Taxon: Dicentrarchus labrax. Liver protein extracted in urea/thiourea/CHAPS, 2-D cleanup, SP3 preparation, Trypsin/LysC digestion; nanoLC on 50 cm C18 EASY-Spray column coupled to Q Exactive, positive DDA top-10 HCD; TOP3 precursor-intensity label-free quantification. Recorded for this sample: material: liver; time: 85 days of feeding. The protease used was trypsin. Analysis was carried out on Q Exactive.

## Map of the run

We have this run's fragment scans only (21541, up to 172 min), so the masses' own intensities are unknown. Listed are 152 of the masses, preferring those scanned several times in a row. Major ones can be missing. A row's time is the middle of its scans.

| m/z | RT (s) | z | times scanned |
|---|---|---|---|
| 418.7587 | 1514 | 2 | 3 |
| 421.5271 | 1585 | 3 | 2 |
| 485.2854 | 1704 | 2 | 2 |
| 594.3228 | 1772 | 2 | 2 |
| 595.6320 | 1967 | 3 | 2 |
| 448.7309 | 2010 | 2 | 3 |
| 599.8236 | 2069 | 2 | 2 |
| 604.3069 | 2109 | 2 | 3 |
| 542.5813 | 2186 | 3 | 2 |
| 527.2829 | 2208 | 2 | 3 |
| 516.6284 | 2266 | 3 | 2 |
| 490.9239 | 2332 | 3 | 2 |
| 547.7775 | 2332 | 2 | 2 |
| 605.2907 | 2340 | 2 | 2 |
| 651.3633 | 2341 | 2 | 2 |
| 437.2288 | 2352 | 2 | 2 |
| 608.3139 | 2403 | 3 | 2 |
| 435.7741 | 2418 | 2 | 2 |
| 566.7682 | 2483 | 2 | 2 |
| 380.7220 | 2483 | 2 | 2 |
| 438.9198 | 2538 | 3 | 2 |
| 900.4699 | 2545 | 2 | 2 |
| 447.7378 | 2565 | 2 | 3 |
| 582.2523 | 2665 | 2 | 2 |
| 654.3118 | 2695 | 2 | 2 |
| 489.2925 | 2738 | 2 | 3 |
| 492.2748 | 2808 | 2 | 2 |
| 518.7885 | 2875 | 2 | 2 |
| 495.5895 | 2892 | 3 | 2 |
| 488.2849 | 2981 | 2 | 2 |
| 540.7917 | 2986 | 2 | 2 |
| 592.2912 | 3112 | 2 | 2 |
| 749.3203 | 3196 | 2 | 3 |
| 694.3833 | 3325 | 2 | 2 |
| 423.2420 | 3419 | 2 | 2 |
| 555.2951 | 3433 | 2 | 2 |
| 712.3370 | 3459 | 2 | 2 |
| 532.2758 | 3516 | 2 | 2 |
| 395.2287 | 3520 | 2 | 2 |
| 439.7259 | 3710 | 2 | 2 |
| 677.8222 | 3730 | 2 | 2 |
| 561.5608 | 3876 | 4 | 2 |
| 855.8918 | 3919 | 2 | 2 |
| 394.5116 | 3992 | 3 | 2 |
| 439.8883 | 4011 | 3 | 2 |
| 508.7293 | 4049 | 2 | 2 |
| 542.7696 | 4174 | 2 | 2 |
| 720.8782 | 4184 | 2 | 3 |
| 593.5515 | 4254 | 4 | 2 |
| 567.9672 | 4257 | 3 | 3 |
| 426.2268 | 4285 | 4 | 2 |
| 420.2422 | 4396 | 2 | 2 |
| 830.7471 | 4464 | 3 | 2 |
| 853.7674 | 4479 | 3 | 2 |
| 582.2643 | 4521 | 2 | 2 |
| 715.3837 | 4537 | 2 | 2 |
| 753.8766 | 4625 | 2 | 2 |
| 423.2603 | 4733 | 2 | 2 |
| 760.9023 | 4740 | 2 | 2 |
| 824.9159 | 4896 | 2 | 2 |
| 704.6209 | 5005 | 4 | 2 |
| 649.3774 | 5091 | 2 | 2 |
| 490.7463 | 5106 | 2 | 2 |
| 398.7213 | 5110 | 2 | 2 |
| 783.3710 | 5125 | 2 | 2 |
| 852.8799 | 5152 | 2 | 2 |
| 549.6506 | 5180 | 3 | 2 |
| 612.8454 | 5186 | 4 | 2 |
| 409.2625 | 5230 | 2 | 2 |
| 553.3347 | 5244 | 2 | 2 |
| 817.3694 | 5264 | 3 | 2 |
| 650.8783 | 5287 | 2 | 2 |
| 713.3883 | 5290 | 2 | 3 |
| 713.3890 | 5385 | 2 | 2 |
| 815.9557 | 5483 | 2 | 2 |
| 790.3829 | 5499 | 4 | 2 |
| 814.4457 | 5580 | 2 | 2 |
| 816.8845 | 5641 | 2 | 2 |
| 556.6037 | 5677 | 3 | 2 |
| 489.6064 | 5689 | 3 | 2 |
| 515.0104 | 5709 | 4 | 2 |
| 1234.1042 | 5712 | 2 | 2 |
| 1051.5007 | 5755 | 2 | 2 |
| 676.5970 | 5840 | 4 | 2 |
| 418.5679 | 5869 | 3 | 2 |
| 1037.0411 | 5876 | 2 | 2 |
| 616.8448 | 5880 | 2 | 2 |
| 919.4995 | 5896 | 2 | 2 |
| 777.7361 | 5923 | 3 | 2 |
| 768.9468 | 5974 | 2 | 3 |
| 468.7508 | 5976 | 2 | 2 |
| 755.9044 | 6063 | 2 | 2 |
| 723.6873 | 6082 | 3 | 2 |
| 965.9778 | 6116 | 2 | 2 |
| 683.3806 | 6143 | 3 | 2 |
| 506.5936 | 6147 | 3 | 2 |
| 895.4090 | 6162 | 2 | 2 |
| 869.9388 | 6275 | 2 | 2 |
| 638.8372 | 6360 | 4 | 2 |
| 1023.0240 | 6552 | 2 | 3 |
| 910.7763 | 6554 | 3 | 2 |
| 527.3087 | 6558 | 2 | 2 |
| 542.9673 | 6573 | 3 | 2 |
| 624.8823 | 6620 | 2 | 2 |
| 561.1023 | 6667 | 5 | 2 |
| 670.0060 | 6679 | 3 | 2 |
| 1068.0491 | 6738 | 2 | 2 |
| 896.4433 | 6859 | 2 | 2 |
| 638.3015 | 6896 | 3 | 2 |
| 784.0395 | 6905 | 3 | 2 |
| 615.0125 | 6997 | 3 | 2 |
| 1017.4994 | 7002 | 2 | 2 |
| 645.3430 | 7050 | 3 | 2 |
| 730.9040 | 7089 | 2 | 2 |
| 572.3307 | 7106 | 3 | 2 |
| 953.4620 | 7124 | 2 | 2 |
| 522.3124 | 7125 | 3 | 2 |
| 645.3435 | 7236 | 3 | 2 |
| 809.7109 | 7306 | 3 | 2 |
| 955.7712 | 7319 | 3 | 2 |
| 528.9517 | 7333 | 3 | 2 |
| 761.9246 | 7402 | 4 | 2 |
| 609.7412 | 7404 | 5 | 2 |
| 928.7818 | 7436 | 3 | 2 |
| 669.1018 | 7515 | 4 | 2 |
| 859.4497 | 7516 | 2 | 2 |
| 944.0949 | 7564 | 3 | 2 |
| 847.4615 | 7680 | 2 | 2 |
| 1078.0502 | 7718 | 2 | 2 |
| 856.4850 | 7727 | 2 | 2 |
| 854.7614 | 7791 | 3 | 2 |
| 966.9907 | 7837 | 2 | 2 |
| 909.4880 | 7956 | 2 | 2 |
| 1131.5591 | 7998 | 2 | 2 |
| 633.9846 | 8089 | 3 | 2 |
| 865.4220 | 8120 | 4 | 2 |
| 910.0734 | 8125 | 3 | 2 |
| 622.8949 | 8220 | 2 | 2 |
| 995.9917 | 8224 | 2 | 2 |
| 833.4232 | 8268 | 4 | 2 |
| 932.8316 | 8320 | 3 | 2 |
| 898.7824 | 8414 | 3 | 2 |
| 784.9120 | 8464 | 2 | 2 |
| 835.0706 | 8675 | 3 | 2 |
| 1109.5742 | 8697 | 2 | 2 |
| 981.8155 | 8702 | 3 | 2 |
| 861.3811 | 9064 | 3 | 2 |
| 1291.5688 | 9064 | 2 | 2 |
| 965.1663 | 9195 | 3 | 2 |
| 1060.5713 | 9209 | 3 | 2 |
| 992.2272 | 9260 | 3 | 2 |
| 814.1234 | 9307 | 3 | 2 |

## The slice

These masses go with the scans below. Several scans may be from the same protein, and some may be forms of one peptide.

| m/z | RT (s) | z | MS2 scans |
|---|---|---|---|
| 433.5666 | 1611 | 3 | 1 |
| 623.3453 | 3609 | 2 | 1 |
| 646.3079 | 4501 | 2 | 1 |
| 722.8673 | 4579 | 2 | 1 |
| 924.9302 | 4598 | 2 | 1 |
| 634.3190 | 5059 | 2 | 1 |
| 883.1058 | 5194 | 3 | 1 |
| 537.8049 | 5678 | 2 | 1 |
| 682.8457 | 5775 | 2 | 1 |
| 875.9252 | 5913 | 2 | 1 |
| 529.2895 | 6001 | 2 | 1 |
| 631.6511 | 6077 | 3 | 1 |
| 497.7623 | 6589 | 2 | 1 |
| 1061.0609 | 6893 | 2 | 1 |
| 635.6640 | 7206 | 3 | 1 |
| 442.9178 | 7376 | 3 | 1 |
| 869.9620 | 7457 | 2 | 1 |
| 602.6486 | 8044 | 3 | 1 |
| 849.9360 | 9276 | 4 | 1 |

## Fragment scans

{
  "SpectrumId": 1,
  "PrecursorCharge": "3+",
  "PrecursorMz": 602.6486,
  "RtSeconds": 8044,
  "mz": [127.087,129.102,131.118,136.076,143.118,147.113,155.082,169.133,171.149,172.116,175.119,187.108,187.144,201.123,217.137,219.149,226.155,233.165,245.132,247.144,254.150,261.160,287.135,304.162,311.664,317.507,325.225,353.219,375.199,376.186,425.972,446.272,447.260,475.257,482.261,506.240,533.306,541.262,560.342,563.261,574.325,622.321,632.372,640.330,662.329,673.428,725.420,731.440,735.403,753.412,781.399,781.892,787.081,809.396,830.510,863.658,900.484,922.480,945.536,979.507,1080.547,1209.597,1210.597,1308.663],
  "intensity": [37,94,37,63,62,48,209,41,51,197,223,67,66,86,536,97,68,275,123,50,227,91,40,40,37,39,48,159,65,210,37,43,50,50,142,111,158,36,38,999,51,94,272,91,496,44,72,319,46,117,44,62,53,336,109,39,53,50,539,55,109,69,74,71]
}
Ions assigned: none made
Leading candidate: no peptide assigned
Seems to contain ions of: FLDVVVSALSR (2+, m/z 603.35): y1 175.119, b2 261.160, b3 376.186, y4 446.272, b4 475.257, y5 533.306, b5 574.325, y6 632.372, y7 731.440, y8 830.510, y9 945.536

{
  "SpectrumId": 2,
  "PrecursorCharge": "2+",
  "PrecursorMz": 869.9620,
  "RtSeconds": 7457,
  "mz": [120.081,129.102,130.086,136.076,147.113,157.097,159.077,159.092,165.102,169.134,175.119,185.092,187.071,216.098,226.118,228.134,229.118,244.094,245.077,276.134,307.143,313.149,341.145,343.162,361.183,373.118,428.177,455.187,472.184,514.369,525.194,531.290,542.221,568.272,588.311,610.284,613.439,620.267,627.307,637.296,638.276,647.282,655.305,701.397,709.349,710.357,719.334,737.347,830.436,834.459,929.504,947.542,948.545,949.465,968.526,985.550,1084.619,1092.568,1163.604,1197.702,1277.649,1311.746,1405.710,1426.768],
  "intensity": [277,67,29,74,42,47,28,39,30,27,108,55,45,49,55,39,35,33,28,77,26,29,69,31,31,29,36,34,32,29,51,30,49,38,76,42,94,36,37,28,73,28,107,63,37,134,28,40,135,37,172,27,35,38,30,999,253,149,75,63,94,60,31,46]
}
Ions assigned:
157.097  a2
175.119  y1
185.092  b2
216.098  int QD-CO
226.118  int PQ
228.134  int NL
244.094  int QD
313.149  b3
341.145  int PQD
343.162  int DNL
373.118  int PC[Carbamidomethyl]D
428.177  b4
455.187  int PQDN
472.184  int VPC[Carbamidomethyl]D
514.369  y4
525.194  b5-NH3
542.221  b5
568.272  int PQDNL
613.439  y5
627.307  a6
637.296  b6-H2O
638.276  b6-NH3
655.305  b6
737.347  b7-NH3
968.526  y8-NH3
985.550  y8
1084.619  y9
1197.702  y10
1311.746  y11
1426.768  y12
Leading candidate: SPQDNLVPC[Carbamidomethyl]DVLLLR
Reliability: very high
Likely interfering peptide: DAFQNAYVELGGLGER (2+, m/z 869.93): b2 187.071, y3 361.183, y5 531.290, y6 588.311, b6 647.282, y7 701.397, y8 830.436, y9 929.504, y10 1092.568, y11 1163.604, y12 1277.649, y13 1405.710

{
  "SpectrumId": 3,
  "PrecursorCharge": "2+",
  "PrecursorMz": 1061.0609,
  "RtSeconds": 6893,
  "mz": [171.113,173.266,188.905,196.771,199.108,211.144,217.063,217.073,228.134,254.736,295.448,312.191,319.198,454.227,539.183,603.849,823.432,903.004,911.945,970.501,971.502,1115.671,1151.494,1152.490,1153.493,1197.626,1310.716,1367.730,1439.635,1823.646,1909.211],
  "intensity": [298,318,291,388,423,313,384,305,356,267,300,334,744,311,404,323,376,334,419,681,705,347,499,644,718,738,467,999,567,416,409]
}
Ions assigned:
171.113  b2
319.198  y3
823.432  y7
970.501  y8
971.502  y8 M+1
1197.626  y10
1310.716  y11
1367.730  y12
Leading candidate: LGINNNQGINIFNYQVATK
Reliability: high

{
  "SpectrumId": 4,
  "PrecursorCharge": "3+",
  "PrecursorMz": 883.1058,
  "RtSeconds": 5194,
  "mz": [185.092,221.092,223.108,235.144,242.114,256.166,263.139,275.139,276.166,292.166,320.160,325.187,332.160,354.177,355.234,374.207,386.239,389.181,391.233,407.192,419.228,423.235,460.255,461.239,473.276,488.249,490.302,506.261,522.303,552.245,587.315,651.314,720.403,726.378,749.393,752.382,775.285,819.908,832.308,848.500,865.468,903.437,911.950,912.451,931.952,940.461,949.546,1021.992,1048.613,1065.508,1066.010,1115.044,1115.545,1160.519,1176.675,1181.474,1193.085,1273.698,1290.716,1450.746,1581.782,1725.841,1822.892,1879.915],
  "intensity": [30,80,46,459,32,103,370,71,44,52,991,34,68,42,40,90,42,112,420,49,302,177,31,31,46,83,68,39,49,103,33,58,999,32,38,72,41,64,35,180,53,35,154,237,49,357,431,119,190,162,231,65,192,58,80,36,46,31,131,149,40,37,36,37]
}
Ions assigned:
185.092  int PS
221.092  int YG
235.144  a2
242.114  int GPS
256.166  int GVV
263.139  b2
276.166  y2
292.166  a3
320.160  b3
391.233  a4
407.192  int VSYG
419.228  b4
423.235  y3
522.303  y4
587.315  b6-H2O
720.403  y6
819.908  y14(2+)
848.500  y7
903.437  y16-NH3(2+)
911.950  y16(2+)
912.451  y16(2+) M+1
931.952  y17-NH3(2+)
940.461  y17(2+)
949.546  y8
1021.992  y18(2+)
1048.613  y9
1065.508  y19(2+)
1066.010  y19(2+) M+1
1115.044  y20(2+)
1176.675  y10
1193.085  y22(2+)
1273.698  y11-NH3
1290.716  y11
1450.746  y12
1581.782  y13
1725.841  y15
1822.892  y16
1879.915  y17
Leading candidate: VYGVVSYGPSGMC[Carbamidomethyl]NQVTKPTVFTR
Reliability: very high

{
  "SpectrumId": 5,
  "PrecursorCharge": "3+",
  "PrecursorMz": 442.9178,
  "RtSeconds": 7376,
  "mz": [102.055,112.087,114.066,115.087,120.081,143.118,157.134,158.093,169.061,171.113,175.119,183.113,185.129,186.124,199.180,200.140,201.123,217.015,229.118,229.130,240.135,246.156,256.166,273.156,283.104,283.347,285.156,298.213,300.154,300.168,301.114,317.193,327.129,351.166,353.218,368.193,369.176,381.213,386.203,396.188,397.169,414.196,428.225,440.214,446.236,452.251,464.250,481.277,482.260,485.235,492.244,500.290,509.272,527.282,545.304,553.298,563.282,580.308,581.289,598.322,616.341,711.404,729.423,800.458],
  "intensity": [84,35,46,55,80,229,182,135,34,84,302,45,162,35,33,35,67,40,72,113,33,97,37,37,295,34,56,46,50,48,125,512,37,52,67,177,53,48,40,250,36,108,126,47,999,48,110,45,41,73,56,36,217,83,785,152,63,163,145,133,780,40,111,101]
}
Ions assigned:
102.055  a1
112.087  imm R-NH3
143.118  int AV-CO
157.134  int LA-CO
158.093  y1-NH3
169.061  b2-H2O
171.113  int AV
175.119  y1
185.129  int LA
201.123  int VE-CO
229.118  int VE
229.130  y2-NH3
246.156  y2
256.166  int ALA
273.156  y5(2+)
283.104  b3-H2O
285.156  int GNL
298.213  int LLA
300.154  int AVE
300.168  y3-NH3
301.114  b3
317.193  y3
386.203  a4
396.188  b4-H2O
397.169  b4-NH3
414.196  b4
428.225  y4-H2O
446.236  y4
509.272  b5-H2O
527.282  b5
545.304  y5
580.308  b6-H2O
581.289  b6-NH3
598.322  b6
616.341  y6
711.404  b7
729.423  y7
800.458  y8
Leading candidate: EGNLLALAVEAAR
Reliability: very high

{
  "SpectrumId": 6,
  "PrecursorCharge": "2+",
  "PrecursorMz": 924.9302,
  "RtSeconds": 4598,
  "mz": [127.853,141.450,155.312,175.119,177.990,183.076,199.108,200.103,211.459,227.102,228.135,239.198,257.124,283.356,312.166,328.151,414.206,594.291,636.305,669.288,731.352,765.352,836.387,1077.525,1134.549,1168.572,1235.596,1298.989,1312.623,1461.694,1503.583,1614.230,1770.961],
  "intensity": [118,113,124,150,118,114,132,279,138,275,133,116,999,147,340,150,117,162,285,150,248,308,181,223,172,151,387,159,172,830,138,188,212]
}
Ions assigned:
175.119  y1
183.076  b2-NH3
199.108  int PE-CO
200.103  b2
227.102  int PE
257.124  b3
328.151  int PET
414.206  y3-H2O
636.305  y5
731.352  y14(2+)
765.352  y6
836.387  y7
1077.525  y10
1134.549  y11
1235.596  y12
1461.694  y14
Leading candidate: AQGMPETGGALAEGFQER
Reliability: very high

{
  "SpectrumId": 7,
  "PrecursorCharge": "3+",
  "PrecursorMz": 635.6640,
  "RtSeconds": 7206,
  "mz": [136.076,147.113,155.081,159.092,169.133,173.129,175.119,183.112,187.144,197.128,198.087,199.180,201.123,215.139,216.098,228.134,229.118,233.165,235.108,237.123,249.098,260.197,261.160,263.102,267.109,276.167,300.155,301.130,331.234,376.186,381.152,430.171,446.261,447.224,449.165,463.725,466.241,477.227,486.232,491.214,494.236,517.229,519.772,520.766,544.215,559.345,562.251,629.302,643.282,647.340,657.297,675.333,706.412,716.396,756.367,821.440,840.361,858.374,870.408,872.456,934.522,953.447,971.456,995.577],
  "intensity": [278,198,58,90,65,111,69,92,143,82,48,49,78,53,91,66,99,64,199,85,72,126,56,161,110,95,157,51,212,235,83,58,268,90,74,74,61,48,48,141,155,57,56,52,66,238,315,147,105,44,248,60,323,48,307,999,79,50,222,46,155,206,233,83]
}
Ions assigned:
136.076  imm Y
147.113  y1
187.144  int TL-CO
197.128  int TL-H2O
198.087  int NT-H2O
201.123  int LD-CO
215.139  int TL
216.098  int NT
228.134  b2
229.118  int LD
233.165  int FL-CO
235.108  int DF-CO
249.098  int EH-H2O
260.197  y2
261.160  int FL
263.102  int DF
267.109  int EH
300.155  int LDA
301.130  int HY
331.234  y3
376.186  int LDF
381.152  int NEH
430.171  int EHY
446.261  y4
447.224  int FLDA
466.241  a4
477.227  b8-H2O(2+)
486.232  b8(2+)
491.214  int DFLD
494.236  b4
544.215  int NEHY
559.345  y5
629.302  a5
657.297  b5
706.412  y6
756.367  b6
821.440  y7
870.408  b7
934.522  y8
953.447  b8-H2O
971.456  b8
Leading candidate: LNEHYVNTLDFLDAIK
Reliability: very high

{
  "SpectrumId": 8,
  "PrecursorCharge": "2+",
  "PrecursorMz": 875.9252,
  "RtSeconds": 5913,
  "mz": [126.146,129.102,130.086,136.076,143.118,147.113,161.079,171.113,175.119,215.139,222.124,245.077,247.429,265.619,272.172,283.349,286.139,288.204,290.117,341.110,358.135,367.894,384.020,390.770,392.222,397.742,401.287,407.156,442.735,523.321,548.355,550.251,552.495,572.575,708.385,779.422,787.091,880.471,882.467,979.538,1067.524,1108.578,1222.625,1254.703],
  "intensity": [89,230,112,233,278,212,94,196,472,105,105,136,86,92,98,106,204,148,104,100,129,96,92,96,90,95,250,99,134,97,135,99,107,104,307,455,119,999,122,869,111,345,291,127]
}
Ions assigned:
143.118  a2
171.113  b2
175.119  y1
245.077  int DE
286.139  b3
288.204  y2
358.135  int ENN
401.287  y3
548.355  y4
708.385  y5
779.422  y6
880.471  y7
979.538  y8
1108.578  y9
1222.625  y10
Leading candidate: AVDENNEVTAC[Carbamidomethyl]FLIR
Reliability: very high

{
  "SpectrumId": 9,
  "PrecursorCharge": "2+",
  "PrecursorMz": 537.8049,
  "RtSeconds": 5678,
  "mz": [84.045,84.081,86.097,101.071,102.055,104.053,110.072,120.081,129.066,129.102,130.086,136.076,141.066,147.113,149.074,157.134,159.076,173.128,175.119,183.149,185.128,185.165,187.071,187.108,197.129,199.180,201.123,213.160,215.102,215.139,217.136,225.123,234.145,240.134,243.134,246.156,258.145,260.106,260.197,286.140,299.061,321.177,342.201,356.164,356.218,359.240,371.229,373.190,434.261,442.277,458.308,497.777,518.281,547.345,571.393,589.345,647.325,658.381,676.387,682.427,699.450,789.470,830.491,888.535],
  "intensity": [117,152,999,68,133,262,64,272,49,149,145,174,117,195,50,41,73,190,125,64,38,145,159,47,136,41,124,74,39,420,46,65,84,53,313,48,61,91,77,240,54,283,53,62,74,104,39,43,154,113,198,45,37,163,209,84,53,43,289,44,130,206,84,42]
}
Ions assigned:
84.045  imm E-H2O
84.081  imm K-NH3
86.097  imm L/I
102.055  imm E
129.102  y1-H2O
130.086  y1-NH3
147.113  y1
159.076  a2
187.071  b2
234.145  y2
258.145  a3
286.140  b3
321.177  y3
342.201  int VLE
356.218  int LEI
434.261  y4
547.345  y5
658.381  y6-H2O
676.387  y6
789.470  y7
888.535  y8
Leading candidate: ADVLEIISSK
Reliability: very high

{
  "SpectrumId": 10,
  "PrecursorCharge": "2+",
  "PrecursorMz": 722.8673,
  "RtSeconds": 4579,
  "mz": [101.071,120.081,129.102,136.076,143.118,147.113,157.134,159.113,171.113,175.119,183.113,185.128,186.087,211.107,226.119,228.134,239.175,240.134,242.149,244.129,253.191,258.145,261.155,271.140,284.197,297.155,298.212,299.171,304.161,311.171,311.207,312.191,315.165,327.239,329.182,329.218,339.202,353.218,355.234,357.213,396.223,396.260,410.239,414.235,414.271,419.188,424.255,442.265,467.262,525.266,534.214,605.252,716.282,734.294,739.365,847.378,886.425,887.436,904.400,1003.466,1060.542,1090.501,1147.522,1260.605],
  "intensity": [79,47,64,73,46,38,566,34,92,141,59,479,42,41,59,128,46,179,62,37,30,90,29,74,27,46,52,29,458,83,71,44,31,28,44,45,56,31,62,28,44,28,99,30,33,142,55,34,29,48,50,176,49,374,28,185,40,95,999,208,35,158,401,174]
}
Ions assigned:
143.118  int LG-CO
157.134  a2
171.113  int LG
175.119  y1
185.128  b2
226.119  int GSV-H2O
240.134  int LGS-H2O
244.129  int GSV
258.145  int LGS
284.197  int ILG
298.212  b3
304.161  y2
327.239  a4
355.234  b4
357.213  int LGSV
414.271  a5
419.188  y3
424.255  b5-H2O
442.265  b5
534.214  y4
605.252  y5
716.282  y6-H2O
734.294  y6
847.378  y7
904.400  y8
1003.466  y9
1090.501  y10
1147.522  y11
1260.605  y12
Leading candidate: AILGSVGIEADDER
Reliability: very high

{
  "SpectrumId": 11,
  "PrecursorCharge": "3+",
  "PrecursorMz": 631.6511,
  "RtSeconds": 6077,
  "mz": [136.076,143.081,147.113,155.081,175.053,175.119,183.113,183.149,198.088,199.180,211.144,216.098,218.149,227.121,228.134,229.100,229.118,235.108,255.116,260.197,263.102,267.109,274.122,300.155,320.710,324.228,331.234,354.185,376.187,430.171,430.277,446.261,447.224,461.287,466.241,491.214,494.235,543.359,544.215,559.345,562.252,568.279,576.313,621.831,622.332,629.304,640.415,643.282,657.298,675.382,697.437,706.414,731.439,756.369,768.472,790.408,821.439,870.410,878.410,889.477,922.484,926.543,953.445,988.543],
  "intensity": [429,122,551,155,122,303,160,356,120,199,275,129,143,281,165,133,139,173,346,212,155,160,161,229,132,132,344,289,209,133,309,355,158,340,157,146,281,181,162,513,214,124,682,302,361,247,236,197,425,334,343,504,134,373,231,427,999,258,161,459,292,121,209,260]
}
Ions assigned:
136.076  imm Y
147.113  y1
228.134  b2
260.197  y2
300.155  int LDA
331.234  y3
376.187  int DFL
430.171  int EHY
446.261  y4
447.224  int FLDA
466.241  a4
491.214  int DFLD
494.235  b4
544.215  int NEHY
559.345  y5
629.304  a5
657.298  b5
706.414  y6
756.369  b6
821.439  y7
870.410  b7
922.484  y8
953.445  b8-H2O
Leading candidate: LNEHYVNTTDFLDAIK
Reliability: very high

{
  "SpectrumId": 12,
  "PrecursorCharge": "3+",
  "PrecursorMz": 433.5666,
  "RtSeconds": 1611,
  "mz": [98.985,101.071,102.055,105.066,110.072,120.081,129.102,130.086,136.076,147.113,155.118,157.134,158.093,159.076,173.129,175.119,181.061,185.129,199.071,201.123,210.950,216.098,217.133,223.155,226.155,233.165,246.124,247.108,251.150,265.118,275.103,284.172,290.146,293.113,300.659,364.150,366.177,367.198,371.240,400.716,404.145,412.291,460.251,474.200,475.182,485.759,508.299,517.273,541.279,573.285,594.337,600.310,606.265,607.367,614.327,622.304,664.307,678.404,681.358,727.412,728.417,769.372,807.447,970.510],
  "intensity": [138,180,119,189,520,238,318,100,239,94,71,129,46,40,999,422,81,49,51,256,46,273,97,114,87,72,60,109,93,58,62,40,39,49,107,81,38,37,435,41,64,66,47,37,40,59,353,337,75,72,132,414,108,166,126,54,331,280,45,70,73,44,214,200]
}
Ions assigned:
101.071  imm Q
102.055  imm E
110.072  imm H
136.076  imm Y
158.093  y1-NH3
173.129  a2
175.119  y1
201.123  b2
216.098  int SQ
265.118  int YE-CO
275.103  int YE-H2O
293.113  int YE
364.150  int YEA
371.240  y3
485.759  y8(2+)
508.299  y4
541.279  y9-NH3(2+)
607.367  y5
678.404  y6
807.447  y7
970.510  y8
Leading candidate: ISQYEAVHPVR
Reliability: very high

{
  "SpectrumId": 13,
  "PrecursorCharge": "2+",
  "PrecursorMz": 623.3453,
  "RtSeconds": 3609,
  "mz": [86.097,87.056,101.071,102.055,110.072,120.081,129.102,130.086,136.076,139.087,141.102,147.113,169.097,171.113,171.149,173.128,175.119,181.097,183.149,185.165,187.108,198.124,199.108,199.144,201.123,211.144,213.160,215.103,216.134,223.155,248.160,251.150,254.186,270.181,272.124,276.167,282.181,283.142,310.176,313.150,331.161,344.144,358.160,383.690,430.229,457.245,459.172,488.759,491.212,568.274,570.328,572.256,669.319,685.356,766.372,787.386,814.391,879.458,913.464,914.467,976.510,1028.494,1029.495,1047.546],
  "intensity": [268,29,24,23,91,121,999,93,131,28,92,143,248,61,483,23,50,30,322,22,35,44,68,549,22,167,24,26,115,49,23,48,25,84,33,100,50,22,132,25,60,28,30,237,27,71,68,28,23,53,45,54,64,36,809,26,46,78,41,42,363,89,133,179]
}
Ions assigned:
86.097  imm L/I
102.055  imm E
136.076  imm Y
141.102  int AP-CO
169.097  int AP
171.113  int VA
171.149  a2
175.119  y1
181.097  int PT-H2O
183.149  int PL-CO
199.108  int PT
199.144  b2
211.144  int PL
270.181  b3
276.167  y2
282.181  int APL
383.690  y6(2+)
488.759  y8(2+)
491.212  int PTYE
568.274  y4
669.319  y5
766.372  y6
879.458  y7
976.510  y8
1047.546  y9
Leading candidate: VVAPLPTYETR
Reliability: very high

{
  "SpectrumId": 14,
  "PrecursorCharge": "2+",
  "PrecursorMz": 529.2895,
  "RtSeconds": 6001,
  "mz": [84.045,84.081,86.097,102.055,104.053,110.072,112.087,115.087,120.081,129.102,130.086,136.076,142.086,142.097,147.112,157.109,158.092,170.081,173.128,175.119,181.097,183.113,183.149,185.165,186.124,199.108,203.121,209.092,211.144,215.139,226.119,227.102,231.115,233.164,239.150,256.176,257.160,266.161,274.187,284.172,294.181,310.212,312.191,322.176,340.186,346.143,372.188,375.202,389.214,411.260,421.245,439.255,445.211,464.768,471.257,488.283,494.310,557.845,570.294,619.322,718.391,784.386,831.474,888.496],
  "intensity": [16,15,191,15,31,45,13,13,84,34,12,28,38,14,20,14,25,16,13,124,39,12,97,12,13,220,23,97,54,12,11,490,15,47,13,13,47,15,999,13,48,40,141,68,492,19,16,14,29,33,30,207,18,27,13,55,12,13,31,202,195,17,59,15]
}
Ions assigned:
84.045  imm E-H2O
86.097  imm L/I
102.055  imm E
112.087  imm R-NH3
157.109  y1-H2O
158.092  y1-NH3
175.119  y1
256.176  y2-H2O
257.160  a3
274.187  y2
372.188  y3-NH3
389.214  y3
471.257  y4-NH3
488.283  y4
570.294  b5
Leading candidate: INGREVDVR
Reliability: high

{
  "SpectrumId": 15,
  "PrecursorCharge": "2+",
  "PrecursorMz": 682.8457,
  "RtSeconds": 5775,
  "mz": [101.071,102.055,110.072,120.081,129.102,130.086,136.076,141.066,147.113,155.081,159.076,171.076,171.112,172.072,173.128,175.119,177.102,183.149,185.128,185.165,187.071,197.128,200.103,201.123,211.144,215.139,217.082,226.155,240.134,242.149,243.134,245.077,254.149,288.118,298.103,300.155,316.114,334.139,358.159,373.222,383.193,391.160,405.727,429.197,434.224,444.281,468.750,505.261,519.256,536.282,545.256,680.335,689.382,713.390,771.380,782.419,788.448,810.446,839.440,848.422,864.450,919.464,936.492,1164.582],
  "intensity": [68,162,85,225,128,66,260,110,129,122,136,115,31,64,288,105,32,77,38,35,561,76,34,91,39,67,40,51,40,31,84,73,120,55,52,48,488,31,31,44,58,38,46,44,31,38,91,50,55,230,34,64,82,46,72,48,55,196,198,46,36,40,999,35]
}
Ions assigned:
102.055  imm E
120.081  imm F
136.076  imm Y
155.081  int PG
159.076  a2
175.119  y1
183.149  int LP-CO
187.071  b2
211.144  int LP
215.139  int EL-CO
217.082  int DE-CO
243.134  int EL
245.077  int DE
254.149  int PGV
288.118  a3
298.103  b3-H2O
316.114  b3
358.159  int DEL
429.197  b4
468.750  y8(2+)
519.256  y4-NH3
536.282  y4
782.419  y6
839.440  y7
919.464  y8-NH3
936.492  y8
Leading candidate: ADELPGVFPYTR
Reliability: very high

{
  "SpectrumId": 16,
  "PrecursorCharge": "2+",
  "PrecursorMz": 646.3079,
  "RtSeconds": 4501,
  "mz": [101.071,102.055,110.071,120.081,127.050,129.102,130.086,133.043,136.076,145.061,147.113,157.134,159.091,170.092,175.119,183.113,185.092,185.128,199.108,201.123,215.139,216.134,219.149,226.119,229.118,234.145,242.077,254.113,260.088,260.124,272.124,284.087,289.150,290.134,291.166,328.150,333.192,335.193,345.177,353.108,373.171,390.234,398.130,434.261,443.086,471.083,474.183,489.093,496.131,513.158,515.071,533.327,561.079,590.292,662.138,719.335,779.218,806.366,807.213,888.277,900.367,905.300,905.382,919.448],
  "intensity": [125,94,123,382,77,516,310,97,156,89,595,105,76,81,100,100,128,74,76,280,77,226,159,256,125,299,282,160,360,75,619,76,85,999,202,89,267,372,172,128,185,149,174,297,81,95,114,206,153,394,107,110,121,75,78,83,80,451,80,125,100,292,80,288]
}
Ions assigned:
101.071  imm Q
102.055  imm E
127.050  b2-H2O
129.102  y1-H2O
130.086  y1-NH3
145.061  b2
147.113  y1
159.091  imm W
242.077  b3-H2O
260.088  b3
333.192  y2
345.177  a4
373.171  b4
474.183  int SEQE
590.292  y4
719.335  y5
806.366  y6
919.448  y7
Leading candidate: GSDLLSEQEWK
Reliability: high

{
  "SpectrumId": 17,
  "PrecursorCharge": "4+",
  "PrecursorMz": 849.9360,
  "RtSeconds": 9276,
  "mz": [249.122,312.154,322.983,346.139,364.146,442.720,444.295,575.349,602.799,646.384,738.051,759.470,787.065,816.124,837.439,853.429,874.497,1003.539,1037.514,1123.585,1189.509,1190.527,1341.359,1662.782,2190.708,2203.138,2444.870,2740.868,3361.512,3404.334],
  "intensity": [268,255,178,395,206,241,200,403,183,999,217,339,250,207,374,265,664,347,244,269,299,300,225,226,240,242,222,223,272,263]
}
Ions assigned:
575.349  y5
646.384  y6
759.470  y7
874.497  y8
1003.539  y9
1189.509  b12
Leading candidate: GADMSVVNDKGDPPLWLALENGLEDIASTLVR with an M+1 precursor
Reliability: low

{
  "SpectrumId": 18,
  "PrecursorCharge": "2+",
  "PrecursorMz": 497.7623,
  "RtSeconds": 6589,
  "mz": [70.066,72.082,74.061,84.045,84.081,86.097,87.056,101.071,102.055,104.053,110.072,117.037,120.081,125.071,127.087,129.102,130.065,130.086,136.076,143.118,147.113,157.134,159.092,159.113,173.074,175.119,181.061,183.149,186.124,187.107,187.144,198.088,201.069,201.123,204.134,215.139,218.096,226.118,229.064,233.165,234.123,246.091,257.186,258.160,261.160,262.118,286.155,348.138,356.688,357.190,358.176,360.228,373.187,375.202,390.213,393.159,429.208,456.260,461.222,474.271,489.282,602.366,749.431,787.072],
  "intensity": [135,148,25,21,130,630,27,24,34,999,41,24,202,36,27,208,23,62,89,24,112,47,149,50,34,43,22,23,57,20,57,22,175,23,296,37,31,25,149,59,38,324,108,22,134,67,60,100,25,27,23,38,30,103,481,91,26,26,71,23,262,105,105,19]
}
Ions assigned:
72.082  imm V
84.081  imm K-NH3
86.097  imm L/I
87.056  imm N
104.053  imm M
120.081  imm F
129.102  y1-H2O
130.086  y1-NH3
147.113  y1
159.092  imm W
186.124  y2-H2O
187.107  y2-NH3
204.134  y2
218.096  a2
229.064  b2-NH3
233.165  int FL-CO
234.123  int NF-CO
246.091  b2
258.160  int VW-CO
261.160  int FL
262.118  int NF
286.155  int VW
360.228  int FLV
373.187  y3-NH3
375.202  int NFL
390.213  y3
393.159  b3
456.260  int LVWG
474.271  int NFLV
489.282  y4
602.366  y5
749.431  y6
Leading candidate: MNFLVWGK
Reliability: very high

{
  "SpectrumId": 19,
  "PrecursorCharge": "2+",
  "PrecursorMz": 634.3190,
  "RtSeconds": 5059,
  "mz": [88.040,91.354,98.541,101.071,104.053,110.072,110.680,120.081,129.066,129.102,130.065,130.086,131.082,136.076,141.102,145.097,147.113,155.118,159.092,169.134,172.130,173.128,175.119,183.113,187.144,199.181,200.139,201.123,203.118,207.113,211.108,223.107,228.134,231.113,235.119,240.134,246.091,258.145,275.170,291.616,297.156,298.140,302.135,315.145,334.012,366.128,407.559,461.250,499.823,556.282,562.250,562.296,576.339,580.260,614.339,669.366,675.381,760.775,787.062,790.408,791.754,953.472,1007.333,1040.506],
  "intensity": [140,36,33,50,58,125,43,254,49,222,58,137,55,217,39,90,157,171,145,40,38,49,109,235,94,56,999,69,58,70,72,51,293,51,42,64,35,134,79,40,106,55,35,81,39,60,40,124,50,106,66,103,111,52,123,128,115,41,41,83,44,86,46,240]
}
Ions assigned:
88.040  imm D
101.071  imm Q
129.102  y1-H2O
130.086  y1-NH3
136.076  imm Y
147.113  y1
159.092  imm W
173.128  int LS-CO
183.113  int LS-H2O
200.139  a2
201.123  int LS
211.108  b2-NH3
228.134  b2
258.145  y2-NH3
275.170  y2
297.156  b3-H2O
298.140  b3-NH3
315.145  int WQ
366.128  int SYD
461.250  y3
562.296  y4
675.381  y5
790.408  y6
953.472  y7
1040.506  y8
Leading candidate: NLSYDLTWQK
Reliability: very high

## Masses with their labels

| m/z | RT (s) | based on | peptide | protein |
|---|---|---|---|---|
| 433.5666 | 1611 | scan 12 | ISQYEAVHPVR | mlycd |
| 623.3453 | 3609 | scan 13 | VVAPLPTYETR | mlycd |
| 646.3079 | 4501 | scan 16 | GSDLLSEQEWK | mlycd |
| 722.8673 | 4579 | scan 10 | AILGSVGIEADDER | RLA2 |
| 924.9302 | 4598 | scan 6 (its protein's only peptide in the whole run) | AQGMPETGGALAEGFQER | Mitofusin 1 (A0A8C4IWK6) (rests on one peptide) |
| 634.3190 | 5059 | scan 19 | NLSYDLTWQK | myef2 |
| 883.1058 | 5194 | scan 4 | VYGVVSYGPSGMC[Carbamidomethyl]NQVTKPTVFTR | Peptidase S1 domain-containing protein (A0A8P4GE74) |
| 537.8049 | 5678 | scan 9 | ADVLEIISSK | mlycd |
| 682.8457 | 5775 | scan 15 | ADELPGVFPYTR | mmut |
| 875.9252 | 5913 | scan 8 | AVDENNEVTAC[Carbamidomethyl]FLIR | ankfy1 |
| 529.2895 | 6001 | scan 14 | INGREVDVR | myef2 |
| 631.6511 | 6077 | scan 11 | LNEHYVNTTDFLDAIK | a variant or close relative of Isocitrate dehydrogenase [NADP] (A0A8P4KP57) |
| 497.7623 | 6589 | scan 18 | MNFLVWGK | dihydrofolate reductase (A0A8C4I103) |
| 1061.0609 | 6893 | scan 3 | LGINNNQGINIFNYQVATK | ankfy1 |
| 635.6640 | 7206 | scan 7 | LNEHYVNTLDFLDAIK | Isocitrate dehydrogenase [NADP] (A0A8P4KP57) |
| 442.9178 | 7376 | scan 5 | EGNLLALAVEAAR | mmut |
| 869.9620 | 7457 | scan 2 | SPQDNLVPC[Carbamidomethyl]DVLLLR | atp13a1 |
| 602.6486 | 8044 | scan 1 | not assigned | - |
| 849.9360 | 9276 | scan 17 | GADMSVVNDKGDPPLWLALENGLEDIASTLVR with an M+1 precursor (uncertain) | ankfy1, if the peptide is right |

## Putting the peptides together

- Scans 3 and 8: 2 peptides of Ankyrin repeat and FYVE domain containing 1 (ankfy1, A0A8C4E7S8). These scans cover residues 727-741 and 1065-1083 of its 1164 residues. Scan 17 may belong here too.
- Scans 5 and 15: 2 peptides of Methylmalonyl-CoA mutase, mitochondrial (mmut, A0A8C4I3N6). These scans cover residues 86-97 and 549-561 of its 754 residues.
- Scans 7 and 11: 2 peptides of Isocitrate dehydrogenase [NADP] (LOC127351665, A0A8P4KP57) or of its close relatives.
- Scans 9, 12, 13 and 16: 4 peptides of Malonyl-CoA decarboxylase, mitochondrial (mlycd, A0A8P4G8T6). These scans cover residues 56-66, 165-174, 218-228 and 358-368 of its 504 residues.
- Scans 14 and 19: 2 peptides of Heterogeneous nuclear ribonucleoprotein M (myef2, A0A8C4IT06). These scans cover residues 503-512 and 561-569 of its 574 residues.